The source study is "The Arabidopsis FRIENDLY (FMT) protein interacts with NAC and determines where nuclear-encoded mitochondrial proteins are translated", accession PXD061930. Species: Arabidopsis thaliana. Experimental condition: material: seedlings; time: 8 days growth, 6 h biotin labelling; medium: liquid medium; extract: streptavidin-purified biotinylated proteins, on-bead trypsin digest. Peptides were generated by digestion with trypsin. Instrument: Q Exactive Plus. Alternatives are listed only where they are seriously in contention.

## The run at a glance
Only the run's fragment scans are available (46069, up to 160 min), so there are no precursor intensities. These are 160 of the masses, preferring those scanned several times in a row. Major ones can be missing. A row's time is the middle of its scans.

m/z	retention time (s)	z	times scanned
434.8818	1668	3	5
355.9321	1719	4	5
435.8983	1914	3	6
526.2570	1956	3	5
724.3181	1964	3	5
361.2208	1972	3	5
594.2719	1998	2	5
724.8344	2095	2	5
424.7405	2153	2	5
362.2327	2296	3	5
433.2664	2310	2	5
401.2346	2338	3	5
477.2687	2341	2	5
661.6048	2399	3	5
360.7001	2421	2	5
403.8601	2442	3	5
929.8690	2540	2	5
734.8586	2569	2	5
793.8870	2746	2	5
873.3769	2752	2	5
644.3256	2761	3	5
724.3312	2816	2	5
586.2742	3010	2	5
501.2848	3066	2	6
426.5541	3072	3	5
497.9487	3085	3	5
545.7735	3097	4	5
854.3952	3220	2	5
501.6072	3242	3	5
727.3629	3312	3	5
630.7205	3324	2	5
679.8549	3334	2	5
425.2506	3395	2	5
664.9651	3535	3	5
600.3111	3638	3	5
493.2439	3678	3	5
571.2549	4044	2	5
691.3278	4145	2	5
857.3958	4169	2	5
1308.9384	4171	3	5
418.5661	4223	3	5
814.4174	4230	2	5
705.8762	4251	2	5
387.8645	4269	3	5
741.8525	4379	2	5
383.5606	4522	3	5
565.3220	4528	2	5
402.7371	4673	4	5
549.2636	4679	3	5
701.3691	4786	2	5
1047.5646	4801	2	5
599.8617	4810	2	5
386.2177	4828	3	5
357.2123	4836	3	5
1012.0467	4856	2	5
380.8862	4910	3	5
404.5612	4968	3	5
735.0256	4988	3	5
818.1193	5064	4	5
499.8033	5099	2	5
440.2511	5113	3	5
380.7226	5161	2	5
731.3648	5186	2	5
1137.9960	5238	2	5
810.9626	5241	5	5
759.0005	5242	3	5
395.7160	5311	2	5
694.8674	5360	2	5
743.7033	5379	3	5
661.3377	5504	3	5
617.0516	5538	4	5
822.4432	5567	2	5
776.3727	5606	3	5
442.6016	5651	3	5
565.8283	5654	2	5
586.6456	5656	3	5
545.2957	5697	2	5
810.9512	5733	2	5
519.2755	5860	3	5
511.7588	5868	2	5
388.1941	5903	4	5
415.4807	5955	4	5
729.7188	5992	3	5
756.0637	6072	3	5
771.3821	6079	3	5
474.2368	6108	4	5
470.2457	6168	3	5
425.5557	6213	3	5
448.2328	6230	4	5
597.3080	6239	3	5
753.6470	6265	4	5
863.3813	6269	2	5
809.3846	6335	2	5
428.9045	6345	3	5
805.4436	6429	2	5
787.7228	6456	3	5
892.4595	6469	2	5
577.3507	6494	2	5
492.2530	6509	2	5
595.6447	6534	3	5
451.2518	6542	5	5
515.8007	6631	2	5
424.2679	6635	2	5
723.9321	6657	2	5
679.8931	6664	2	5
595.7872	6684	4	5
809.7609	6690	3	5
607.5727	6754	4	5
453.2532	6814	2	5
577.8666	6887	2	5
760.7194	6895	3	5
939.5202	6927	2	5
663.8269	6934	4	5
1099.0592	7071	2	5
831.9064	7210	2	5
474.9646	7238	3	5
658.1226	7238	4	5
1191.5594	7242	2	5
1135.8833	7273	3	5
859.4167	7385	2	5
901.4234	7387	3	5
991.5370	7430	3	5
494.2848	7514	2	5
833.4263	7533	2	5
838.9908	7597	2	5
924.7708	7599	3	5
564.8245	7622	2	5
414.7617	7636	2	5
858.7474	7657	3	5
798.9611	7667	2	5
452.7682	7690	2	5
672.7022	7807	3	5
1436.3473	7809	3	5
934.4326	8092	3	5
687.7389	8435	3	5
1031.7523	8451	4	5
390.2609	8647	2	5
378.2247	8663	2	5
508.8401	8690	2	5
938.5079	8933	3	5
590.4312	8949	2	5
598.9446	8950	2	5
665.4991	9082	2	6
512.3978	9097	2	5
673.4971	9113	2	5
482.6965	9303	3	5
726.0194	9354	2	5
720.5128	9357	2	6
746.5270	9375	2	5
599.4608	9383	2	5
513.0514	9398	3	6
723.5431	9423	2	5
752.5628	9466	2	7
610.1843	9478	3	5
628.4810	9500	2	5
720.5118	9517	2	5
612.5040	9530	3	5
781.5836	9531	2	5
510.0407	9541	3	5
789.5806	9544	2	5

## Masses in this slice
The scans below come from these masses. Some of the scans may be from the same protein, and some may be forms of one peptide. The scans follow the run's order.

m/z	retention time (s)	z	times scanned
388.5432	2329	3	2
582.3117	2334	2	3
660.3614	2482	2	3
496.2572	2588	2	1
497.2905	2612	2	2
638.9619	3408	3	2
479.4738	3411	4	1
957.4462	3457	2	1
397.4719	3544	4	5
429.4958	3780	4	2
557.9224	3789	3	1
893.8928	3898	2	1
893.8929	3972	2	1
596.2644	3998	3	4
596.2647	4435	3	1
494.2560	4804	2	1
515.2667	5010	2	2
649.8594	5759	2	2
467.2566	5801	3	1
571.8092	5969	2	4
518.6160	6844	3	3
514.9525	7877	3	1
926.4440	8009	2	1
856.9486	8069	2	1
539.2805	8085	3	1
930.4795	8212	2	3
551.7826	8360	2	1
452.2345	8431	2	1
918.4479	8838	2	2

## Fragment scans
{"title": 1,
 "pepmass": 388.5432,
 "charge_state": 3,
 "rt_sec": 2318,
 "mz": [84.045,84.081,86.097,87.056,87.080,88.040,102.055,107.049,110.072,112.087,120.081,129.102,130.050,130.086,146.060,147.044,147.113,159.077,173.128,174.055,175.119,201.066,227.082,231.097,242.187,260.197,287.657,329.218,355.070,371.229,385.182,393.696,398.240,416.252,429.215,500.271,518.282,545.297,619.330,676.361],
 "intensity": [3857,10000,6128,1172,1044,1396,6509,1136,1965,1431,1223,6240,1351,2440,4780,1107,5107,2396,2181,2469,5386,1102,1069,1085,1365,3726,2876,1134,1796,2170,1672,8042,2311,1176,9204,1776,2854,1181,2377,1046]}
Fragment matches:
* 147.113 = y1 +K
* 260.197 = y2 +L
* 518.282 = y4 +EE
* 619.330 = y5 +T
* 329.218 = b3 +KSI
* 416.252 = b4 +S
* 545.297 = b5 +E
* 129.102 = y1-H2O
* 130.086 = y1-NH3
* 242.187 = y2-H2O
* 371.229 = y3-H2O
* 500.271 = y4-H2O
* 398.240 = b4-H2O
* 84.045 = imm. E-H2O
* 84.081 = imm. K-NH3
* 86.097 = imm. L/I
* 102.055 = imm. E
Plausible peptides:
1. KSISETEELK: 0.99
Source protein: Phragmoplastin DRP1C (DRP1C, Q8LF21) (or a close relative)

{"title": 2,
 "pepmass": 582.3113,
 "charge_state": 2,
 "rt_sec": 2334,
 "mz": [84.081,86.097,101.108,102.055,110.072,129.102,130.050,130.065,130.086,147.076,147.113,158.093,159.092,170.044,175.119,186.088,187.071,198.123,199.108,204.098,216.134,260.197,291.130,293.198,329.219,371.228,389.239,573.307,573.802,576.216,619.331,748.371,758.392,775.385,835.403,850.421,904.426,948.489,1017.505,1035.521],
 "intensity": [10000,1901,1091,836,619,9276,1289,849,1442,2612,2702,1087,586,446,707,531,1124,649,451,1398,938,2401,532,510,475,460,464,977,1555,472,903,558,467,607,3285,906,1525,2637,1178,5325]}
The same neutral mass as scan 1, in a different charge state and at about the same time. Recurring here: scan 1's b3, y1, y2 and y5.
Fragment matches:
* 147.113 = y1 +K
* 260.197 = y2 +L
* 389.239 = y3 +E
* 619.331 = y5 +TE
* 748.371 = y6 +E
* 835.403 = y7 +S
* 948.489 = y8 +I
* 1035.521 = y9 +S
* 216.134 = b2 +KS
* 329.219 = b3 +I
* 775.385 = b7
* 904.426 = b8 +E
* 1017.505 = b9 +L
* 129.102 = y1-H2O
* 130.086 = y1-NH3
* 371.228 = y3-H2O
* 198.123 = b2-H2O
* 199.108 = b2-NH3
* 101.108 = a1
* 573.307 = parent-H2O 2+
* 573.802 = parent-NH3 2+
* 84.081 = imm. K-NH3
* 86.097 = imm. L/I
* 102.055 = imm. E
Plausible peptides:
1. KSISETEELK: 0.99
Source protein: Phragmoplastin DRP1C (DRP1C, Q8LF21) (or a close relative)

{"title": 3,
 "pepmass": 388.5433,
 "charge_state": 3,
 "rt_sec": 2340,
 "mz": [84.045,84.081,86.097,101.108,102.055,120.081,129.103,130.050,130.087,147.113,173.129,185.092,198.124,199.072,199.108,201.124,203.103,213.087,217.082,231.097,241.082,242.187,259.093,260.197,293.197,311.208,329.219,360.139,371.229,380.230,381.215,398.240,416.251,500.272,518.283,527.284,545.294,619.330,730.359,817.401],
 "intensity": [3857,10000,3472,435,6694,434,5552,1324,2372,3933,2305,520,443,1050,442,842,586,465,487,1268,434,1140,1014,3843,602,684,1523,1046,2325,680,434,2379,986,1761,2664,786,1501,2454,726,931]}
The same neutral mass as scan 2, in a different charge state and at about the same time. Shared peaks include that scan's b3, y1, y2 and y5.
Fragment matches:
* 147.113 = y1 +K
* 260.197 = y2 +L
* 518.283 = y4 +EE
* 619.330 = y5 +T
* 329.219 = b3 +KSI
* 416.251 = b4 +S
* 545.294 = b5 +E
* 129.103 = y1-H2O
* 130.087 = y1-NH3
* 242.187 = y2-H2O
* 371.229 = y3-H2O
* 500.272 = y4-H2O
* 730.359 = y6-H2O
* 817.401 = y7-H2O
* 198.124 = b2-H2O
* 199.108 = b2-NH3
* 311.208 = b3-H2O
* 398.240 = b4-H2O
* 527.284 = b5-H2O
* 101.108 = a1
* 173.129 = internal-SI-CO
* 199.072 = internal-SE-H2O
* 201.124 = internal-SI
* 203.103 = internal-ET-CO
* 213.087 = internal-ET-H2O
* 217.082 = internal-SE
* 231.097 = internal-ET
* 241.082 = internal-EE-H2O
* 259.093 = internal-EE
* 360.139 = internal-ETE
* 84.045 = imm. E-H2O
* 84.081 = imm. K-NH3
* 86.097 = imm. L/I
* 102.055 = imm. E
Plausible peptides:
1. KSISETEELK: 0.99
Source protein: Phragmoplastin DRP1C (DRP1C, Q8LF21) (or a close relative)

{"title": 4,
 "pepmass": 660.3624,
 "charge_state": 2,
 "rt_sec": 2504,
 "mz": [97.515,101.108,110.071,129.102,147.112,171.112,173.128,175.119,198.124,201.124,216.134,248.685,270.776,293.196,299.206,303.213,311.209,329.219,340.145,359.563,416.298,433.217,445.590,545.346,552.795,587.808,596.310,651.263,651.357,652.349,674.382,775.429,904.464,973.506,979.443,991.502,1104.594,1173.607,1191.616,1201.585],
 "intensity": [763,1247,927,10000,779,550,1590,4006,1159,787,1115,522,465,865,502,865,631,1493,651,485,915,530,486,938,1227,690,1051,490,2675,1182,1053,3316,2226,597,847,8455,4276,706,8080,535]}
Compared with scan 3, this peptide measures about 156.10 Da heavier. The peaks in common include scan 3's b3. Moved by the same mass: scan 3's y1 to 303.213 (y2 here), y2 to 416.298 (y3 here), y4 to 674.382 (y5 here), y5 to 775.429 (y6 here).
Fragment matches:
* 175.119 = y1 +R
* 303.213 = y2 +K
* 416.298 = y3 +L
* 545.346 = y4 +E
* 674.382 = y5 +E
* 775.429 = y6 +T
* 904.464 = y7 +E
* 991.502 = y8 +S
* 1104.594 = y9 +I
* 552.795 = y9 2+
* 1191.616 = y10 +S
* 596.310 = y10 2+
* 216.134 = b2 +KS
* 329.219 = b3 +I
* 973.506 = y8-H2O
* 1173.607 = y10-H2O
* 587.808 = y10-NH3 2+
* 198.124 = b2-H2O
* 311.209 = b3-H2O
* 101.108 = a1
* 651.357 = parent-H2O 2+
* 173.128 = internal-SI-CO
* 201.124 = internal-SI
Plausible peptides:
1. KSISETEELKR: 0.99
Source protein: Phragmoplastin DRP1C (DRP1C, Q8LF21) (or a close relative)

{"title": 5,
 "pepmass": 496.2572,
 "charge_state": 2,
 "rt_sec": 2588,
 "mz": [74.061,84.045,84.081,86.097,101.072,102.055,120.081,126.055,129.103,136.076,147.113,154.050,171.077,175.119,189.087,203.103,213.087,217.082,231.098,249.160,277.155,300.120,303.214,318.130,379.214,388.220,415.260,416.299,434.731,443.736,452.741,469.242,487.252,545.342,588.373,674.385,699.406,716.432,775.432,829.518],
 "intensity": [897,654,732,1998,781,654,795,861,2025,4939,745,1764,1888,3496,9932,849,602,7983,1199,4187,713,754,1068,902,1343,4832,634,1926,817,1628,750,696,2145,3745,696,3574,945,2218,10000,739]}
Relative to scan 4, this peptide measures about 328.21 Da lighter. Shared peaks include scan 4's y1, y2, y3, y4, y5 and y6.
Fragment matches:
* 175.119 = y1 +R
* 303.214 = y2 +K
* 416.299 = y3 +L
* 545.342 = y4 +E
* 674.385 = y5 +E
* 775.432 = y6 +T
* 388.220 = y6 2+
* 452.741 = y7 2+ +E
* 217.082 = b2 +SE
* 318.130 = b3 +T
* 379.214 = y6-H2O 2+
* 443.736 = y7-H2O 2+
* 300.120 = b3-H2O
* 189.087 = a2
* 487.252 = parent-H2O 2+
* 203.103 = internal-ET-CO
* 213.087 = internal-ET-H2O
* 231.098 = internal-ET
* 74.061 = imm. T
* 84.045 = imm. E-H2O
* 84.081 = imm. K-NH3
* 86.097 = imm. L/I
* 102.055 = imm. E
Plausible peptides:
1. SETEELKR: 0.99
Source protein: Phragmoplastin DRP1C (DRP1C, Q8LF21) (or a close relative)

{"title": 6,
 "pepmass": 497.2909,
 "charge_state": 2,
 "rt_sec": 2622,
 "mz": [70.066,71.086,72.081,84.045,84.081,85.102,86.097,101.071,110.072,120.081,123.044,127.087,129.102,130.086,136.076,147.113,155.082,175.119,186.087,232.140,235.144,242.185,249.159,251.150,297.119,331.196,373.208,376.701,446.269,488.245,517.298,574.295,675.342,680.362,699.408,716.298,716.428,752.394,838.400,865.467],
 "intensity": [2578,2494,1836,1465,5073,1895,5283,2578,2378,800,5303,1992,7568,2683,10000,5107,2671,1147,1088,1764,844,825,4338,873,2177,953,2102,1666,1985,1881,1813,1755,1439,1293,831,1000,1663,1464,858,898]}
Fragment matches:
* 147.113 = y1 +K
* 373.208 = y3 +PE
* 752.394 = y6 +HLE
* 376.701 = y6 2+
* 242.185 = b2 +KL
* 129.102 = y1-H2O
* 130.086 = y1-NH3
* 70.066 = imm. P
* 84.045 = imm. E-H2O
* 84.081 = imm. K-NH3
* 86.097 = imm. L/I
* 110.072 = imm. H
Plausible peptides:
1. KLHLEPEK: 0.99
Source protein: Phragmoplastin DRP1C (DRP1C, Q8LF21)

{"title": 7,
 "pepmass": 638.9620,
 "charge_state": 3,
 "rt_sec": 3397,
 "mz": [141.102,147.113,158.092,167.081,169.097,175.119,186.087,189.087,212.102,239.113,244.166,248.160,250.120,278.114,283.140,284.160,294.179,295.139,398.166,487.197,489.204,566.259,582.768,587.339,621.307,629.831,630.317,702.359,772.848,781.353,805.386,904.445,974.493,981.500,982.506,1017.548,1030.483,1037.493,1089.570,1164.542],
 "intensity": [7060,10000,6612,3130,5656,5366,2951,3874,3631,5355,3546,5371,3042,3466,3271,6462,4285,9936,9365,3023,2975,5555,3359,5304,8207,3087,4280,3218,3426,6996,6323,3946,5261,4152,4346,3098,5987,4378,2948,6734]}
Fragment matches:
* 147.113 = y1 +K
* 587.339 = y4 +HFR
* 294.179 = y4 2+
* 702.359 = y5 +N(deam)
* 1164.542 = y9
* 582.768 = y9 2+
* 781.353 = y13 2+
* 186.087 = b2 +NA
* 283.140 = b3 +P
* 772.848 = y13-NH3 2+
* 158.092 = a2
* 398.166 = internal-PNAD
* 566.259 = internal-PAPNAD
Plausible peptides:
1. NAPAPNADPYSDN(deam)HFRK: 0.98
Source protein: Phragmoplastin DRP1C (DRP1C, Q8LF21)

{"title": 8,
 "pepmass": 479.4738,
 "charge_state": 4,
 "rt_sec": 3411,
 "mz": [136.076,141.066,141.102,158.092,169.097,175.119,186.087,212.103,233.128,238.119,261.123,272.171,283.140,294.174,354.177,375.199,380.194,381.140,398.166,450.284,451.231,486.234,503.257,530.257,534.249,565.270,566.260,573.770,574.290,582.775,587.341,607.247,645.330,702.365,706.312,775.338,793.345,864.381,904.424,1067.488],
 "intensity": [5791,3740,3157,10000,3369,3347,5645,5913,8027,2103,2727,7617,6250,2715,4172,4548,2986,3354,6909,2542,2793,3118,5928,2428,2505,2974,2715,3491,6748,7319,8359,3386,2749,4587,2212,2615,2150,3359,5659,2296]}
Same neutral mass as scan 7, in a different charge state and at about the same time. Shared peaks include scan 7's b2, b3, y4, y4 2+, y5 and y9 2+.
Fragment matches:
* 450.284 = y3 +FRK
* 587.341 = y4 +H
* 294.174 = y4 2+
* 702.365 = y5 +N(deam)
* 904.424 = y7 +SD
* 1067.488 = y8 +Y
* 534.249 = y8 2+
* 582.775 = y9 2+ +P
* 186.087 = b2 +NA
* 283.140 = b3 +P
* 354.177 = b4 +A
* 451.231 = b5 +P
* 565.270 = b6 +N
* 573.770 = y9-H2O 2+
* 158.092 = a2
* 141.102 = internal-AP-CO
* 169.097 = internal-AP
* 212.103 = internal-PN
* 233.128 = internal-PY-CO
* 261.123 = internal-PY
* 380.194 = internal-PAPN
* 398.166 = internal-PNAD
* 566.260 = internal-PAPNAD
* 136.076 = imm. Y
Plausible peptides:
1. NAPAPNADPYSDN(deam)HFRK: 0.99
Source protein: Phragmoplastin DRP1C (DRP1C, Q8LF21)

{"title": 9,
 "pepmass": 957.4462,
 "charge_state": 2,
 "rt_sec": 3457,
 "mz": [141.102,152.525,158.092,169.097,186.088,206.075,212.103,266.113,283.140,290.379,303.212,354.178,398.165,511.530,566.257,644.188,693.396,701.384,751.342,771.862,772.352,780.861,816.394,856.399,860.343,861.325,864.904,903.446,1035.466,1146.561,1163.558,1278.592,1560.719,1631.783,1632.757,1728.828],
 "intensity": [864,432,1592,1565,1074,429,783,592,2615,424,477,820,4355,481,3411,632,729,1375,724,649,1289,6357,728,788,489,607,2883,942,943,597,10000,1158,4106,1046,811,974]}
Against scan 7, this peptide measures about 0.99 Da lighter. The peaks in common include that scan's b2 and b3. Shifted by that mass, divided by the ion's charge: that scan's y5 to 701.384, y9 to 1163.558, y13 2+ to 780.861.
Fragment matches:
* 303.212 = y2 +RK
* 701.384 = y5 +NHF
* 903.446 = y7 +SD
* 1163.558 = y9 +PY
* 1278.592 = y10 +D
* 1560.719 = y13 +PNA
* 780.861 = y13 2+
* 1631.783 = y14 +A
* 816.394 = y14 2+
* 1728.828 = y15 +P
* 864.904 = y15 2+
* 186.088 = b2 +NA
* 283.140 = b3 +P
* 354.178 = b4 +A
* 751.342 = b8
* 771.862 = y13-H2O 2+
* 772.352 = y13-NH3 2+
* 856.399 = y15-NH3 2+
* 266.113 = b3-NH3
* 158.092 = a2
* 141.102 = internal-AP-CO
* 169.097 = internal-AP
* 212.103 = internal-PN
* 398.165 = internal-PNAD
* 566.257 = internal-PAPNAD
Plausible peptides:
1. NAPAPNADPYSDNHFRK: 0.99
Source protein: Phragmoplastin DRP1C (DRP1C, Q8LF21)

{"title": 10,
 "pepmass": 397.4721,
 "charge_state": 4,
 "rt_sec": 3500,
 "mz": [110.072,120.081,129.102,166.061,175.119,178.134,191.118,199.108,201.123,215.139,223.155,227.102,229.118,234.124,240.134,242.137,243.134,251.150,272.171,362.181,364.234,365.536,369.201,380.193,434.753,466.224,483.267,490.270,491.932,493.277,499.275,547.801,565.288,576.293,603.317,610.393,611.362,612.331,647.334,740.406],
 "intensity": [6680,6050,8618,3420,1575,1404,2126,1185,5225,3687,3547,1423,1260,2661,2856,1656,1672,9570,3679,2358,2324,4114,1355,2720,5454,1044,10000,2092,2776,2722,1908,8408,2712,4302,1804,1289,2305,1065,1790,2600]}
Fragment matches:
* 175.119 = y1 +R
* 272.171 = y2 +P
* 483.267 = y4 +PN
* 242.137 = y4 2+
* 611.362 = y5 +K
* 740.406 = y6 +E
* 434.753 = y7 2+ +K
* 499.275 = y8 2+ +E
* 547.801 = y9 2+ +P
* 365.536 = y9 3+
* 491.932 = y12 3+ +HLE
* 369.201 = y12 4+
* 251.150 = b2 +LH
* 364.234 = b3 +L
* 493.277 = b4 +E
* 490.270 = y8-H2O 2+
* 603.317 = y10-H2O 2+
* 223.155 = a2
* 199.108 = internal-EP-CO
* 215.139 = internal-LE-CO
* 227.102 = internal-EP
* 243.134 = internal-LE
* 362.181 = internal-HLE-H2O
* 380.193 = internal-HLE
* 612.331 = internal-PEKEK
* 110.072 = imm. H
Plausible peptides:
1. LHLEPEKEKPNPR: 0.99
Source protein: Phragmoplastin DRP1C (DRP1C, Q8LF21)

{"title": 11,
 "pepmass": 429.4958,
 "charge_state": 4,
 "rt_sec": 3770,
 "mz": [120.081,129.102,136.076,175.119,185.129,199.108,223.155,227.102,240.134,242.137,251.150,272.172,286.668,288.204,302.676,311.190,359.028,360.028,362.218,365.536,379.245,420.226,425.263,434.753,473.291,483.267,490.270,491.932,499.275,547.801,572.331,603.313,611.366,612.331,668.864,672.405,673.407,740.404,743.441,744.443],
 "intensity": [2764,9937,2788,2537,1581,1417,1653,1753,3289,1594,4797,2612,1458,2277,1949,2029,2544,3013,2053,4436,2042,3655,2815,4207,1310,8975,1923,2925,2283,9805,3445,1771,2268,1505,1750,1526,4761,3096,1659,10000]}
Against scan 10, the neutral mass is about 128.09 Da heavier. The peaks in common include that scan's y4 2+, y5, y6, y7 2+, y8 2+, y9 2+, y9 3+ and y12 3+. Shifted by that mass: that scan's b2 to 379.245 (b3 here).
Fragment matches:
* 175.119 = y1 +R
* 272.172 = y2 +P
* 483.267 = y4 +PN
* 242.137 = y4 2+
* 611.366 = y5 +K
* 740.404 = y6 +E
* 434.753 = y7 2+ +K
* 499.275 = y8 2+ +E
* 547.801 = y9 2+ +P
* 365.536 = y9 3+
* 668.864 = y11 2+ +LE
* 491.932 = y12 3+ +H
* 379.245 = b3 +KLH
* 311.190 = b5 2+ +LE
* 490.270 = y8-H2O 2+
* 603.313 = y10-H2O 2+
* 362.218 = b3-NH3
* 302.676 = b5-NH3 2+
* 199.108 = internal-EP-CO
* 223.155 = internal-LH-CO
* 227.102 = internal-EP
* 251.150 = internal-LH
* 612.331 = internal-PEKEK
Plausible peptides:
1. KLHLEPEKEKPNPR: 0.99
Source protein: Phragmoplastin DRP1C (DRP1C, Q8LF21)

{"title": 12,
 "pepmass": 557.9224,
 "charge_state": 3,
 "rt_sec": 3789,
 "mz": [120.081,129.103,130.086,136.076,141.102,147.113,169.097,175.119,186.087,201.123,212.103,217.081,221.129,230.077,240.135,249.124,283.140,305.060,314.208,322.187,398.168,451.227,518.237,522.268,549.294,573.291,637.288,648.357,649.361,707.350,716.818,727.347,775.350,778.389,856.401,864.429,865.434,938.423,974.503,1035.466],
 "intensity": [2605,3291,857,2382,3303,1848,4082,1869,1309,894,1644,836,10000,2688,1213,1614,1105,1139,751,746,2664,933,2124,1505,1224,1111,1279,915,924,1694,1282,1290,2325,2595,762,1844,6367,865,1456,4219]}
Fragment matches:
* 175.119 = y1 +R
* 322.187 = y2 +F
* 573.291 = y4 +NH
* 775.350 = y6 +SD
* 938.423 = y7 +Y
* 1035.466 = y8 +P
* 518.237 = y8 2+
* 716.818 = y12 2+
* 169.097 = b2 +AP
* 240.135 = b3 +A
* 451.227 = b5 +PN
* 522.268 = b6 +A
* 637.288 = b7 +D
* 141.102 = a2
* 283.140 = internal-APN
* 398.168 = internal-PNAD
* 120.081 = imm. F
* 136.076 = imm. Y
Plausible peptides:
1. APAPNADPYSDNHFR: 0.98
Source protein: Phragmoplastin DRP1C (DRP1C, Q8LF21)

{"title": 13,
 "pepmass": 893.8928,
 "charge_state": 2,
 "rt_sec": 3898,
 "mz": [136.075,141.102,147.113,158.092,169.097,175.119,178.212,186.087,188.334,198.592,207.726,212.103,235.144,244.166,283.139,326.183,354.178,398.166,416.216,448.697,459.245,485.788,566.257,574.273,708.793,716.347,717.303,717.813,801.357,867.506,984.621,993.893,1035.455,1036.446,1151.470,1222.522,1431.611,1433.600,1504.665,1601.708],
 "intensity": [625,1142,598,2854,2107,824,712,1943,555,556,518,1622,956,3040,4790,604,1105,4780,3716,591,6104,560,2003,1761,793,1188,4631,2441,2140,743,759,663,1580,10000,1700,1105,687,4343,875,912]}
Compared with scan 7, the neutral mass is about 128.09 Da lighter. The peaks in common include scan 7's b2 and b3. Moved by the same mass, divided by the ion's charge: scan 7's y4 to 459.245 (y3 here), y5 to 574.273 (y4 here), y9 to 1036.446 (y8 here), y13 2+ to 717.303 (y12 2+ here).
Fragment matches:
* 175.119 = y1 +R
* 459.245 = y3 +HF
* 574.273 = y4 +N(deam)
* 1036.446 = y8
* 1151.470 = y9 +D
* 1222.522 = y10 +A
* 1433.600 = y12 +PN
* 717.303 = y12 2+
* 1504.665 = y13 +A
* 1601.708 = y14 +P
* 801.357 = y14 2+
* 186.087 = b2 +NA
* 283.139 = b3 +P
* 354.178 = b4 +A
* 708.793 = y12-NH3 2+
* 158.092 = a2
* 326.183 = a4
* 141.102 = internal-AP-CO
* 169.097 = internal-AP
* 212.103 = internal-PN
* 398.166 = internal-PNAD
* 566.257 = internal-PAPNAD
* 136.075 = imm. Y
Plausible peptides:
1. NAPAPNADPYSDN(deam)HFR: 0.99
Source protein: Phragmoplastin DRP1C (DRP1C, Q8LF21)

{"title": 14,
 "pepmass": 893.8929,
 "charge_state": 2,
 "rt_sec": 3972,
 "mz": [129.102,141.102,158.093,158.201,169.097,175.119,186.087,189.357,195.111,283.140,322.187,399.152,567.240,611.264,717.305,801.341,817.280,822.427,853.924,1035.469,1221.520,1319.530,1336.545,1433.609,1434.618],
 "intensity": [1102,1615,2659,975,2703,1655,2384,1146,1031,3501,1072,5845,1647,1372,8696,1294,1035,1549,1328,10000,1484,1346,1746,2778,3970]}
The same precursor as scan 13. A modification may sit on another residue here, which would move the fragments between the two sites. The peaks in common include scan 13's b2, b3, y1, y12, y12 2+ and y14 2+.
Fragment matches:
* 175.119 = y1 +R
* 322.187 = y2 +F
* 1035.469 = y8
* 1221.520 = y10 +AD
* 611.264 = y10 2+
* 1336.545 = y11 +N(deam)
* 1433.609 = y12 +P
* 717.305 = y12 2+
* 801.341 = y14 2+ +PA
* 186.087 = b2 +NA
* 283.140 = b3 +P
* 567.240 = y9-NH3 2+
* 1319.530 = y11-NH3
* 158.093 = a2
* 141.102 = internal-AP-CO
* 169.097 = internal-AP
* 399.152 = internal-PN(deam)AD
* 1434.618 = y12 isotope
Plausible peptides:
1. NAPAPN(deam)ADPYSDNHFR: 0.99
Source protein: Phragmoplastin DRP1C (DRP1C, Q8LF21)

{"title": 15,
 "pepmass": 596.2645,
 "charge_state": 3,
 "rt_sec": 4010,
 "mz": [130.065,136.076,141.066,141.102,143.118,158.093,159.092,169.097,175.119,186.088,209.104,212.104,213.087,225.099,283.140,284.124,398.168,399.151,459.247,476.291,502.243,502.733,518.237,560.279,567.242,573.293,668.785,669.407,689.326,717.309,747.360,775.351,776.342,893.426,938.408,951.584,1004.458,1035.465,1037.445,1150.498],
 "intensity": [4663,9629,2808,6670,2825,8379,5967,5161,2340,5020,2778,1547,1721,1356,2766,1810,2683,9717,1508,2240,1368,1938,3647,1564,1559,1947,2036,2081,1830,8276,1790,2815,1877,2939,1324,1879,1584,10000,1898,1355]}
The same neutral mass as scan 14, in a different charge state. Recurring here: scan 14's b2, b3, y1, y8 and y12 2+.
Fragment matches:
* 175.119 = y1 +R
* 459.247 = y3 +HF
* 573.293 = y4 +N
* 775.351 = y6 +SD
* 938.408 = y7 +Y
* 1035.465 = y8 +P
* 518.237 = y8 2+
* 1150.498 = y9 +D
* 668.785 = y11 2+ +N(deam)A
* 717.309 = y12 2+ +P
* 186.088 = b2 +NA
* 283.140 = b3 +P
* 567.242 = y9-NH3 2+
* 158.093 = a2
* 141.102 = internal-AP-CO
* 169.097 = internal-AP
* 213.087 = internal-PN(deam)
* 284.124 = internal-APN(deam)
* 399.151 = internal-PN(deam)AD
* 136.076 = imm. Y
Plausible peptides:
1. NAPAPN(deam)ADPYSDNHFR: 0.95
Source protein: Phragmoplastin DRP1C (DRP1C, Q8LF21)

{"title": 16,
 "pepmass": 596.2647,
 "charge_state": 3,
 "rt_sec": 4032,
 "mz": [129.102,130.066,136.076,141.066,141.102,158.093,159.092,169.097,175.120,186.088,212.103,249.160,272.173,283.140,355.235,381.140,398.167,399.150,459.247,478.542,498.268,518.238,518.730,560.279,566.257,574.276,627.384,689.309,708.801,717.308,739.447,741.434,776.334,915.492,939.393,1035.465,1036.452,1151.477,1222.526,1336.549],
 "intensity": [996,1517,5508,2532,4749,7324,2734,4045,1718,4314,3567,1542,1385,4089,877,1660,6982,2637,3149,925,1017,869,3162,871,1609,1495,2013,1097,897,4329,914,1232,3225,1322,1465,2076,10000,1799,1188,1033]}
The same precursor as scan 15 and at about the same time. A modification may sit on another residue here, which would move the fragments between the two sites. The peaks in common include scan 15's b2, b3, y1, y3 and y12 2+.
Fragment matches:
* 175.120 = y1 +R
* 459.247 = y3 +HF
* 574.276 = y4 +N(deam)
* 689.309 = y5 +D
* 776.334 = y6 +S
* 939.393 = y7 +Y
* 1036.452 = y8 +P
* 518.730 = y8 2+
* 1151.477 = y9 +D
* 1222.526 = y10 +A
* 1336.549 = y11 +N
* 717.308 = y12 2+ +P
* 186.088 = b2 +NA
* 283.140 = b3 +P
* 708.801 = y12-NH3 2+
* 158.093 = a2
* 141.102 = internal-AP-CO
* 169.097 = internal-AP
* 212.103 = internal-PN
* 398.167 = internal-PNAD
* 566.257 = internal-PAPNAD
* 136.076 = imm. Y
Plausible peptides:
1. NAPAPNADPYSDN(deam)HFR: 0.99
Source protein: Phragmoplastin DRP1C (DRP1C, Q8LF21)

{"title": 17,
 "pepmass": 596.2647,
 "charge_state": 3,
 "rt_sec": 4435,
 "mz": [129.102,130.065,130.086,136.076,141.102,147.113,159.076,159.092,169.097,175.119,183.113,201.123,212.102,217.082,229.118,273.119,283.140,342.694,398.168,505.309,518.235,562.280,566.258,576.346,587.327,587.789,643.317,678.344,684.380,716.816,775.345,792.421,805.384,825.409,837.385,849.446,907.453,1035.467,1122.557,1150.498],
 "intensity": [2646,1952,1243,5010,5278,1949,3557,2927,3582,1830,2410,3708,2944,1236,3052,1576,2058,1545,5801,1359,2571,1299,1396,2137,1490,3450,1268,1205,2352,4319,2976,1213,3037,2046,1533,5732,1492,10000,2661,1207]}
Same precursor as scan 15, but 7 min later. A modification may sit on another residue here, which would move the fragments between the two sites. Shared peaks include scan 15's y1, y6, y8, y8 2+ and y9.
Fragment matches:
* 175.119 = y1 +R
* 775.345 = y6
* 1035.467 = y8 +PY
* 518.235 = y8 2+
* 1150.498 = y9 +D
* 716.816 = y12 2+ +PNA
* 566.258 = b6
* 159.076 = a2
* 283.140 = internal-APN
* 398.168 = internal-PNAD
* 136.076 = imm. Y
Plausible peptides:
1. N(deam)APAPNADPYSDNHFR: 0.75
Source protein: Phragmoplastin DRP1C (DRP1C, Q8LF21), if the peptide is right

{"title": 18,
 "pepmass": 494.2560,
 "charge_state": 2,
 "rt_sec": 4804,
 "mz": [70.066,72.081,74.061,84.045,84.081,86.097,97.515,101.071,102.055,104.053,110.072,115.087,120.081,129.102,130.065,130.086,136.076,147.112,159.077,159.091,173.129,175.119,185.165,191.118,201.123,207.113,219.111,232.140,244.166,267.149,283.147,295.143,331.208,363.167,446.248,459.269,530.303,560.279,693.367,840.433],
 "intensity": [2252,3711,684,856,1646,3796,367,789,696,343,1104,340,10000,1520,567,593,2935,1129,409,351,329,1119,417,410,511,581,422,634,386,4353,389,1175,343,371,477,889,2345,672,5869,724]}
Fragment matches:
* 175.119 = y1 +R
* 232.140 = y2 +G
* 331.208 = y3 +V
* 459.269 = y4 +Q
* 530.303 = y5 +A
* 693.367 = y6 +Y
* 840.433 = y7 +F
* 295.143 = b2 +FF
* 267.149 = a2
* 363.167 = internal-YAQ
* 72.081 = imm. V
* 84.045 = imm. Q-NH3
* 101.071 = imm. Q
* 120.081 = imm. F
* 136.076 = imm. Y
Plausible peptides:
1. FFYAQVGR: 0.99
Source protein: Phragmoplastin DRP1C (DRP1C, Q8LF21)

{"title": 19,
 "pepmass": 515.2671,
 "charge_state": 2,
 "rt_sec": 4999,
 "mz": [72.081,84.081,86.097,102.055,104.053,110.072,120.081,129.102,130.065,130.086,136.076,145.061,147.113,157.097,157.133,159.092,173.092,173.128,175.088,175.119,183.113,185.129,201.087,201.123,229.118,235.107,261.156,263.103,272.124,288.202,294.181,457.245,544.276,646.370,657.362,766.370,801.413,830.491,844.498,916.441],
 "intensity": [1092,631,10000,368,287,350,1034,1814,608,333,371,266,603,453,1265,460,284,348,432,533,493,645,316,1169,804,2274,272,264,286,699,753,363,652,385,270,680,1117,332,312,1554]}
Fragment matches:
* 147.113 = y1 +K
* 294.181 = y2 +F
* 457.245 = y3 +Y
* 544.276 = y4 +S
* 657.362 = y5 +I
* 801.413 = y7 +GS
* 916.441 = y8 +D
* 229.118 = b2 +ID
* 129.102 = y1-H2O
* 130.086 = y1-NH3
* 201.123 = a2
* 145.061 = internal-GS
* 84.081 = imm. K-NH3
* 86.097 = imm. L/I
* 120.081 = imm. F
* 136.076 = imm. Y
Plausible peptides:
1. IDGSISYFK: 0.99
Source protein: Phragmoplastin DRP1C (DRP1C, Q8LF21)

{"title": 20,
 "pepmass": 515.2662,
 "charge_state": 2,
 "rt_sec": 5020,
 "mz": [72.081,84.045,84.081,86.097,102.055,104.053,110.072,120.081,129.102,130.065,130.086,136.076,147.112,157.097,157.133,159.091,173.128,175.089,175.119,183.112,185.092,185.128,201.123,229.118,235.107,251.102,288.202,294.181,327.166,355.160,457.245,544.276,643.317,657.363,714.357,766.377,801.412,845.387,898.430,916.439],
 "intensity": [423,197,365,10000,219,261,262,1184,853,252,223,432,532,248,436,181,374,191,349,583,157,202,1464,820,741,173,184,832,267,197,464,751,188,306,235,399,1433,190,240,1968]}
The same precursor as scan 19 and at about the same time. Recurring here: that scan's b2, y1, y2, y3, y4, y5, y7 and y8.
Fragment matches:
* 147.112 = y1 +K
* 294.181 = y2 +F
* 457.245 = y3 +Y
* 544.276 = y4 +S
* 657.363 = y5 +I
* 801.412 = y7 +GS
* 916.439 = y8 +D
* 229.118 = b2 +ID
* 129.102 = y1-H2O
* 130.086 = y1-NH3
* 898.430 = y8-H2O
* 355.160 = b4-H2O
* 201.123 = a2
* 251.102 = internal-SY
* 84.081 = imm. K-NH3
* 86.097 = imm. L/I
* 120.081 = imm. F
* 136.076 = imm. Y
Plausible peptides:
1. IDGSISYFK: 0.99
Source protein: Phragmoplastin DRP1C (DRP1C, Q8LF21)

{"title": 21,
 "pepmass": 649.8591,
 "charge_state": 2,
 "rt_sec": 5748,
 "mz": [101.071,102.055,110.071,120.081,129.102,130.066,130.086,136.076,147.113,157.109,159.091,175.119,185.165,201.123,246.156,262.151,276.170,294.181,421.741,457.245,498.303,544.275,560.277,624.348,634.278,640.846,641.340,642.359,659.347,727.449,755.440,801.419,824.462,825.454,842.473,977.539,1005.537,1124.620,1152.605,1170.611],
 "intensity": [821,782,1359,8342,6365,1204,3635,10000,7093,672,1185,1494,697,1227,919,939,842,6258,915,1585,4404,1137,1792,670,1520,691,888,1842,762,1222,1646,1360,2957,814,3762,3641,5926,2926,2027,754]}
Relative to scan 19, this peptide measures about 269.18 Da heavier. Recurring here: that scan's y1, y2, y3, y4 and y7. Moved by the same mass: that scan's b2 to 498.303 (b4 here).
Fragment matches:
* 147.113 = y1 +K
* 294.181 = y2 +F
* 457.245 = y3 +Y
* 544.275 = y4 +S
* 801.419 = y7 +GSI
* 498.303 = b4
* 642.359 = b6 +GS
* 755.440 = b7 +I
* 842.473 = b8 +S
* 421.741 = b8 2+
* 1005.537 = b9 +Y
* 1152.605 = b10 +F
* 129.102 = y1-H2O
* 130.086 = y1-NH3
* 276.170 = y2-H2O
* 624.348 = b6-H2O
* 824.462 = b8-H2O
* 825.454 = b8-NH3
* 727.449 = a7
* 977.539 = a9
* 641.340 = parent-NH3 2+
* 201.123 = internal-SI
* 120.081 = imm. F
* 136.076 = imm. Y
Plausible peptides:
1. RLIDGSISYFK: 0.99
Source protein: Phragmoplastin DRP1C (DRP1C, Q8LF21)

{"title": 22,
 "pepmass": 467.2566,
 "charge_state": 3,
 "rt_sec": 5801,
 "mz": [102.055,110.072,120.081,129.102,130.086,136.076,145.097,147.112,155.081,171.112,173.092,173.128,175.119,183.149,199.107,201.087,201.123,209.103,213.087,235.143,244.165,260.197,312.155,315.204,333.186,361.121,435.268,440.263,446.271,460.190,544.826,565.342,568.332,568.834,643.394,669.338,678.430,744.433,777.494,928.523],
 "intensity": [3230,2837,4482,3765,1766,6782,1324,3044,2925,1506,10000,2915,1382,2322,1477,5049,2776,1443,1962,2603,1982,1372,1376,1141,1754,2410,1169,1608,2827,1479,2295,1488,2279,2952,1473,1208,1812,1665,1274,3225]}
Fragment matches:
* 147.112 = y1 +K
* 260.197 = y2 +L
* 643.394 = y5 +HFV
* 928.523 = y8 +DAV
* 201.087 = b2 +AE
* 129.102 = y1-H2O
* 130.086 = y1-NH3
* 173.092 = a2
* 102.055 = imm. E
* 110.072 = imm. H
* 120.081 = imm. F
Plausible peptides:
1. AEATVDAVHFVLK: 0.85
Source protein: Phragmoplastin DRP1C (DRP1C, Q8LF21)

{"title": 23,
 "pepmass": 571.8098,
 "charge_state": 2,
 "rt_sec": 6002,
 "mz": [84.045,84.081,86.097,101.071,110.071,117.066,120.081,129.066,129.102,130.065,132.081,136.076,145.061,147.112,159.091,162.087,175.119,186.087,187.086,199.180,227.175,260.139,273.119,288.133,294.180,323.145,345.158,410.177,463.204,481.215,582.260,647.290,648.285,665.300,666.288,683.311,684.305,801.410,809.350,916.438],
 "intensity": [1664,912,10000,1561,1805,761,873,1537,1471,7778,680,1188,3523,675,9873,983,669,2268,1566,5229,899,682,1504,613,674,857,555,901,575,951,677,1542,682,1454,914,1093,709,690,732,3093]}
Against scan 19, this peptide measures about 113.09 Da heavier. Recurring here: scan 19's y1, y2, y7 and y8.
Fragment matches:
* 147.112 = y1 +K
* 294.180 = y2 +F
* 801.410 = y7
* 916.438 = y8 +D
* 227.175 = b2 +LI
* 129.102 = y1-H2O
* 199.180 = a2
* 84.081 = imm. K-NH3
* 86.097 = imm. L/I
* 120.081 = imm. F
* 136.076 = imm. Y
Plausible peptides:
1. LIDGSISYFK: 0.90
Source protein: Phragmoplastin DRP1C (DRP1C, Q8LF21)

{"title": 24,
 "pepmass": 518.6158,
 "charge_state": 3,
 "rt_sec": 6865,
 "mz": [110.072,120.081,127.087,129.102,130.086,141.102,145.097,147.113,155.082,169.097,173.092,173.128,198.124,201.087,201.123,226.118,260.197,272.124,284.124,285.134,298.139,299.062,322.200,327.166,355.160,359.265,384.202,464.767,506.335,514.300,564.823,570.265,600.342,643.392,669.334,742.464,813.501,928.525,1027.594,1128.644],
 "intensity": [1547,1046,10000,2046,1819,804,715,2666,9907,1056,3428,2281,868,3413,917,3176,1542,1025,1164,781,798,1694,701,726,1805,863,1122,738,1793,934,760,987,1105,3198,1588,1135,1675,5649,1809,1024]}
Relative to scan 22, this peptide measures about 154.08 Da heavier. Shared peaks include scan 22's y1, y2, y5 and y8. Moved by the same mass: scan 22's b2 to 355.160 (b4 here).
Fragment matches:
* 147.113 = y1 +K
* 260.197 = y2 +L
* 359.265 = y3 +V
* 506.335 = y4 +F
* 643.392 = y5 +H
* 322.200 = y5 2+
* 742.464 = y6 +V
* 813.501 = y7 +A
* 928.525 = y8 +D
* 464.767 = y8 2+
* 1027.594 = y9 +V
* 514.300 = y9 2+
* 1128.644 = y10 +T
* 564.823 = y10 2+
* 600.342 = y11 2+ +A
* 155.082 = b2 +GP
* 226.118 = b3 +A
* 355.160 = b4 +E
* 129.102 = y1-H2O
* 130.086 = y1-NH3
* 127.087 = a2
* 198.124 = a3
* 327.166 = a4
* 141.102 = internal-PA-CO
* 145.097 = internal-AT-CO
* 169.097 = internal-PA
* 173.092 = internal-AT
* 173.128 = internal-TV-CO
* 201.087 = internal-AE
* 201.123 = internal-TV
* 272.124 = internal-AEA
* 285.134 = internal-HF
* 298.139 = internal-PAE
* 384.202 = internal-VHF
* 110.072 = imm. H
* 120.081 = imm. F
Plausible peptides:
1. GPAEATVDAVHFVLK: 0.99
Source protein: Phragmoplastin DRP1C (DRP1C, Q8LF21)

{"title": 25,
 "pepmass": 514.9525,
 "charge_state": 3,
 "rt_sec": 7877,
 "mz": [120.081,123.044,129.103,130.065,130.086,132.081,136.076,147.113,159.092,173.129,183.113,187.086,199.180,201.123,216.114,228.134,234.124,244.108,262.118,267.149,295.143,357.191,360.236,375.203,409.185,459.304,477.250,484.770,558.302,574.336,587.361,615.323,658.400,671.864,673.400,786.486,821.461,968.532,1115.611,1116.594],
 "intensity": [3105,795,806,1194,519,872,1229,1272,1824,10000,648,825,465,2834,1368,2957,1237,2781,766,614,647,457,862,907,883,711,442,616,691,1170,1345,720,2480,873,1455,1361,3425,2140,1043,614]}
Fragment matches:
* 147.113 = y1 +K
* 360.236 = y3 +GR
* 459.304 = y4 +V
* 587.361 = y5 +Q
* 658.400 = y6 +A
* 821.461 = y7 +Y
* 968.532 = y8 +F
* 484.770 = y8 2+
* 1115.611 = y9 +F
* 558.302 = y9 2+
* 615.323 = y10 2+ +N
* 671.864 = y11 2+ +L
* 201.123 = b2 +SL
* 129.103 = y1-H2O
* 130.086 = y1-NH3
* 183.113 = b2-H2O
* 173.129 = a2
* 228.134 = internal-LN
* 234.124 = internal-NF-CO
* 262.118 = internal-NF
* 267.149 = internal-FF-CO
* 295.143 = internal-FF
* 375.203 = internal-LNF
* 409.185 = internal-NFF
* 120.081 = imm. F
* 136.076 = imm. Y
Plausible peptides:
1. SLLNFFYAQVGRK: 0.99
Source protein: Phragmoplastin DRP1C (DRP1C, Q8LF21)
Probable second peptide in the scan: GWLVAGWIK [z=2] - b2 244.108, b3 357.191, y5 574.336, y6 673.400, y7 786.486

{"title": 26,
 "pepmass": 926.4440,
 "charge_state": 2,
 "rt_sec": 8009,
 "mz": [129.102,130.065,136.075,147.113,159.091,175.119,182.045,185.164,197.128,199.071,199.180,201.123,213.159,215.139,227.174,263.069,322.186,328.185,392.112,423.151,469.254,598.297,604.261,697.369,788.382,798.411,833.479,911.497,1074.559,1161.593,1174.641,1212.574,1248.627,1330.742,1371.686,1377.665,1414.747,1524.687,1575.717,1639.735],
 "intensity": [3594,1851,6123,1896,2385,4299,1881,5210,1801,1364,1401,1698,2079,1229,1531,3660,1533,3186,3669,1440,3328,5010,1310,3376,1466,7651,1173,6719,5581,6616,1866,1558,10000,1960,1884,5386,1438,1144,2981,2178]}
Fragment matches:
* 175.119 = y1 +R
* 322.186 = y2 +F
* 469.254 = y3 +F
* 598.297 = y4 +E
* 697.369 = y5 +V
* 798.411 = y6 +T
* 911.497 = y7 +L
* 1074.559 = y8 +Y
* 1161.593 = y9 +S
* 1248.627 = y10 +S
* 1377.665 = y11 +E
* 1524.687 = y12 +M(ox)
* 1639.735 = y13 +D
* 213.159 = b2 +LV
* 328.185 = b3 +D
* 604.261 = b5 +M(ox)E
* 185.164 = a2
* 197.128 = internal-LT-H2O
* 201.123 = internal-TV
* 215.139 = internal-LT
* 263.069 = internal-DM(ox)
* 392.112 = internal-DM(ox)E
* 136.075 = imm. Y
Plausible peptides:
1. LVDM(ox)ESSYLTVEFFR: 0.99
Source protein: Phragmoplastin DRP1C (DRP1C, Q8LF21)

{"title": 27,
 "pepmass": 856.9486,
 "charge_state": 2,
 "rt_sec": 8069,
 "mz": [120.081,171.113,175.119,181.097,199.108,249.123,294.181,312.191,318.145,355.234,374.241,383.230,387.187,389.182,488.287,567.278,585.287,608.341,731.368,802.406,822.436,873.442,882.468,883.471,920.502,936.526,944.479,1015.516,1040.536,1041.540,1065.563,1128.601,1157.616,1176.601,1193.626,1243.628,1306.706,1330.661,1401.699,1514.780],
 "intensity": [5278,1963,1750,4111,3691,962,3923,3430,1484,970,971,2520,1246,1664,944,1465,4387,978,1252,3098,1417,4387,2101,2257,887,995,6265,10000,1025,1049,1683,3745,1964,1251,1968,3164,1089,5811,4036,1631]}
Fragment matches:
* 175.119 = y1 +R
* 488.287 = y4 +ALE
* 731.368 = y6 +NE
* 802.406 = y7 +A
* 873.442 = y8 +A
* 944.479 = y9 +A
* 1015.516 = y10 +A
* 1128.601 = y11 +I
* 1243.628 = y12 +D
* 1330.661 = y13 +S
* 1401.699 = y14 +A
* 1514.780 = y15 +L
* 199.108 = b2 +PT
* 312.191 = b3 +L
* 383.230 = b4 +A
* 585.287 = b6 +SD
* 181.097 = b2-H2O
* 294.181 = b3-H2O
* 567.278 = b6-H2O
* 822.436 = b9-H2O
* 171.113 = a2
* 355.234 = a4
* 387.187 = internal-LASD
Plausible peptides:
1. PTLASDIAAAANEALER: 0.99
Source protein: Phragmoplastin DRP1C (DRP1C, Q8LF21)

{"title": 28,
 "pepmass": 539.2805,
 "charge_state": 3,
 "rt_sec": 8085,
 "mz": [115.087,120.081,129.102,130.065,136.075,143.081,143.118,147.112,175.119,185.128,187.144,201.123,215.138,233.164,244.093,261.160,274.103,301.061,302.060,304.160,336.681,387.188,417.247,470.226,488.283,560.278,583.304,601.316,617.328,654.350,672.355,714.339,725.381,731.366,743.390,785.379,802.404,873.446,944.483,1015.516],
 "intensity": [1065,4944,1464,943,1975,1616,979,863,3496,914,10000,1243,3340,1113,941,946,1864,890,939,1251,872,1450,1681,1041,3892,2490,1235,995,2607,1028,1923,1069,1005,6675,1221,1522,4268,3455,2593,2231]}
Relative to scan 27, this peptide measures about 97.06 Da lighter. Shared peaks include that scan's y1, y4, y6, y7, y8, y9 and y10.
Fragment matches:
* 175.119 = y1 +R
* 304.160 = y2 +E
* 417.247 = y3 +L
* 488.283 = y4 +A
* 617.328 = y5 +E
* 731.366 = y6 +N
* 802.404 = y7 +A
* 873.446 = y8 +A
* 944.483 = y9 +A
* 1015.516 = y10 +A
* 215.138 = b2 +TL
* 601.316 = b6
* 672.355 = b7 +A
* 743.390 = b8 +A
* 714.339 = y6-NH3
* 785.379 = y7-NH3
* 470.226 = b5-H2O
* 583.304 = b6-H2O
* 654.350 = b7-H2O
* 725.381 = b8-H2O
* 187.144 = a2
* 115.087 = internal-AA-CO
* 143.081 = internal-AA
* 185.128 = internal-LA
* 244.093 = internal-NE
* 274.103 = internal-ASD
* 387.188 = internal-LASD
Plausible peptides:
1. TLASDIAAAANEALER: 0.99
Source protein: Phragmoplastin DRP1C (DRP1C, Q8LF21)

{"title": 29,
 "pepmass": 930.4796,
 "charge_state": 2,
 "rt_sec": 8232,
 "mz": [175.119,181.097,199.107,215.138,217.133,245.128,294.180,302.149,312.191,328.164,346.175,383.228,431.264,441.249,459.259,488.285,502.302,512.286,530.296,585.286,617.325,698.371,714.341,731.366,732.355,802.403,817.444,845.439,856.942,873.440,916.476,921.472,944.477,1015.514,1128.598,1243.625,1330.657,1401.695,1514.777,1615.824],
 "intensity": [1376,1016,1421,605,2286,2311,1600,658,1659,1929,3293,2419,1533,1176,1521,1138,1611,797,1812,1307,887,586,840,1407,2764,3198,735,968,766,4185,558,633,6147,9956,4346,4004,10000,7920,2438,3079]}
Compared with scan 27, the neutral mass is about 147.06 Da heavier. The peaks in common include that scan's y7, y8, y9, y10, y11, y13, y14 and y15. Moved by the same mass: scan 27's b2 to 346.175 (b3 here), b3 to 459.259 (b4 here), b4 to 530.296 (b5 here), b6 to 732.355 (b7 here).
Fragment matches:
* 175.119 = y1 +R
* 488.285 = y4 +ALE
* 731.366 = y6 +NE
* 802.403 = y7 +A
* 873.440 = y8 +A
* 944.477 = y9 +A
* 1015.514 = y10 +A
* 1128.598 = y11 +I
* 1330.657 = y13 +SD
* 1401.695 = y14 +A
* 1514.777 = y15 +L
* 1615.824 = y16 +T
* 856.942 = y17 2+ +P
* 245.128 = b2 +FP
* 346.175 = b3 +T
* 459.259 = b4 +L
* 530.296 = b5 +A
* 617.325 = b6 +S
* 732.355 = b7 +D
* 845.439 = b8 +I
* 916.476 = b9 +A
* 1243.625 = b13
* 328.164 = b3-H2O
* 441.249 = b4-H2O
* 512.286 = b5-H2O
* 714.341 = b7-H2O
* 217.133 = a2
* 431.264 = a4
* 502.302 = a5
* 817.444 = a8
* 921.472 = parent-H2O 2+
* 181.097 = internal-PT-H2O
* 199.107 = internal-PT
* 215.138 = internal-TL
* 294.180 = internal-PTL-H2O
* 312.191 = internal-PTL
* 383.228 = internal-PTLA
* 585.286 = internal-PTLASD
Plausible peptides:
1. FPTLASDIAAAANEALER: 0.99
Source protein: Phragmoplastin DRP1C (DRP1C, Q8LF21)

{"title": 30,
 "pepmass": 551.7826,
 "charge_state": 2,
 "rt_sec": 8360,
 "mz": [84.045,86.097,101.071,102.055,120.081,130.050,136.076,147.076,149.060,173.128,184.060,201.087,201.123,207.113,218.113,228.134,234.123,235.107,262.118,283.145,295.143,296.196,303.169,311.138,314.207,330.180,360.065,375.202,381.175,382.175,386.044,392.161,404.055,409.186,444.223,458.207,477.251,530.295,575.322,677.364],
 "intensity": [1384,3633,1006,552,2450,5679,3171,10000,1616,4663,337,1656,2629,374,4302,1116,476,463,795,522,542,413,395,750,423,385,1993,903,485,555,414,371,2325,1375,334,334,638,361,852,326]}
Against scan 25, this peptide measures about 440.29 Da lighter. Shared peaks include scan 25's b2. Moved by the same mass: that scan's y5 to 147.076 (y1 here), y6 to 218.113 (y2 here), y7 to 381.175 (y3 here).
Fragment matches:
* 147.076 = y1 +Q
* 218.113 = y2 +A
* 381.175 = y3 +Y
* 201.123 = b2 +SL
* 314.207 = b3 +L
* 575.322 = b5 +NF
* 130.050 = y1-NH3
* 201.087 = y2-NH3
* 296.196 = b3-H2O
* 173.128 = a2
* 207.113 = internal-YA-CO
* 228.134 = internal-LN
* 234.123 = internal-NF-CO
* 235.107 = internal-YA
* 262.118 = internal-NF
* 283.145 = internal-FY-CO
* 295.143 = internal-FF
* 311.138 = internal-FY
* 375.202 = internal-LNF
* 382.175 = internal-FYA
* 409.186 = internal-NFF
* 458.207 = internal-FFY
* 84.045 = imm. Q-NH3
* 86.097 = imm. L/I
* 101.071 = imm. Q
* 120.081 = imm. F
* 136.076 = imm. Y
Plausible peptides:
1. SLLNFFYAQ: 0.99
Source protein: Phragmoplastin DRP1C (DRP1C, Q8LF21)

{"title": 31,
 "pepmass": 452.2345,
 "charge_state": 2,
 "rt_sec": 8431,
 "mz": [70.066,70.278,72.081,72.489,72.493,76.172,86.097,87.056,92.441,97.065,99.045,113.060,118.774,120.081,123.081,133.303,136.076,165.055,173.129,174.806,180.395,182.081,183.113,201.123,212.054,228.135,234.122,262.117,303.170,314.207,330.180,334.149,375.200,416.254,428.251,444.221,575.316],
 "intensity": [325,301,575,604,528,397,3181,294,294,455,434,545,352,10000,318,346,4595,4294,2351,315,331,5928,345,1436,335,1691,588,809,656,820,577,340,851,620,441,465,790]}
Compared with scan 30, the neutral mass is about 199.10 Da lighter. The peaks in common include that scan's b2, b3 and b5. Moved by the same mass: scan 30's y3 to 182.081 (y1 here).
Fragment matches:
* 182.081 = y1 +Y
* 201.123 = b2 +SL
* 314.207 = b3 +L
* 428.251 = b4 +N
* 575.316 = b5 +F
* 183.113 = b2-H2O
* 173.129 = a2
* 228.135 = internal-LN
* 234.122 = internal-NF-CO
* 262.117 = internal-NF
* 375.200 = internal-LNF
* 86.097 = imm. L/I
* 87.056 = imm. N
* 120.081 = imm. F
* 136.076 = imm. Y
Plausible peptides:
1. SLLNFFY: 0.95
Source protein: Phragmoplastin DRP1C (DRP1C, Q8LF21)

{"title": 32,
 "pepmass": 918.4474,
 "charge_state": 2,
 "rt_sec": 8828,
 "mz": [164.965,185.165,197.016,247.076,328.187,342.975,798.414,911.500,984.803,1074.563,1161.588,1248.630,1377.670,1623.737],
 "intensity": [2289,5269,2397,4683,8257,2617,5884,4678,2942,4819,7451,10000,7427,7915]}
Relative to scan 26, the neutral mass is about 15.99 Da lighter. The peaks in common include scan 26's b3, y6, y7, y8, y9, y10 and y11. Shifted by that mass: that scan's y13 to 1623.737.
Fragment matches:
* 798.414 = y6
* 911.500 = y7 +L
* 1074.563 = y8 +Y
* 1161.588 = y9 +S
* 1248.630 = y10 +S
* 1377.670 = y11 +E
* 1623.737 = y13 +DM
* 328.187 = b3 +LVD
* 185.165 = a2
* 247.076 = internal-DM
Plausible peptides:
1. LVDMESSYLTVEFFR: 0.99
Source protein: Phragmoplastin DRP1C (DRP1C, Q8LF21)

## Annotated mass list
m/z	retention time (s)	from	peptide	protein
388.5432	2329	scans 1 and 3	KSISETEELK	DRP1C (or a close relative)
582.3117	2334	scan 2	KSISETEELK	DRP1C (or a close relative)
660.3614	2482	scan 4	KSISETEELKR	DRP1C (or a close relative)
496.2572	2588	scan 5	SETEELKR	DRP1C (or a close relative)
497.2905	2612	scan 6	KLHLEPEK	DRP1C
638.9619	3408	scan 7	NAPAPNADPYSDN(deam)HFRK	DRP1C
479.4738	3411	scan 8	NAPAPNADPYSDN(deam)HFRK	DRP1C
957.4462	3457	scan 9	NAPAPNADPYSDNHFRK	DRP1C
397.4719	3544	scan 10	LHLEPEKEKPNPR	DRP1C
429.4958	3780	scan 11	KLHLEPEKEKPNPR	DRP1C
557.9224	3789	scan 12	APAPNADPYSDNHFR	DRP1C
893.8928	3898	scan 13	NAPAPNADPYSDN(deam)HFR	DRP1C
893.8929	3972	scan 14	NAPAPN(deam)ADPYSDNHFR	DRP1C
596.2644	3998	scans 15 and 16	NAPAPNADPYSDN(deam)HFR	DRP1C
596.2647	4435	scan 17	N(deam)APAPNADPYSDNHFR (uncertain)	DRP1C, if the peptide is right
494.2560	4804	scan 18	FFYAQVGR	DRP1C
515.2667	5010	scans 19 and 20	IDGSISYFK	DRP1C
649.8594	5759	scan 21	RLIDGSISYFK	DRP1C
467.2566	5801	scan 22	AEATVDAVHFVLK	DRP1C
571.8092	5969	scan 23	LIDGSISYFK	DRP1C
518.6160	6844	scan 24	GPAEATVDAVHFVLK	DRP1C
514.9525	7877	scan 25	SLLNFFYAQVGRK	DRP1C
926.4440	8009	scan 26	LVDM(ox)ESSYLTVEFFR	DRP1C
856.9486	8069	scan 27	PTLASDIAAAANEALER	DRP1C
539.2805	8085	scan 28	TLASDIAAAANEALER	DRP1C
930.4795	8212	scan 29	FPTLASDIAAAANEALER	DRP1C
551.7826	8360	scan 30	SLLNFFYAQ	DRP1C
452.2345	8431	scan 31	SLLNFFY	DRP1C
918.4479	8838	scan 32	LVDMESSYLTVEFFR	DRP1C

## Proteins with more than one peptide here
- Scans 1, 2, 3, 4, 5, 6, 7, 8, 9, 10, 11, 12, 13, 14, 15, 16, 18, 19, 20, 21, 22, 23, 24, 25, 26, 27, 28, 29, 30, 31 and 32: 22 peptides of Phragmoplastin DRP1C (DRP1C, Q8LF21). These scans cover residues 410-435, 440-468, 480-525 and 560-572 of its 614 residues. 3 of the peptides could also come from a close relative. Scan 17 may belong here too.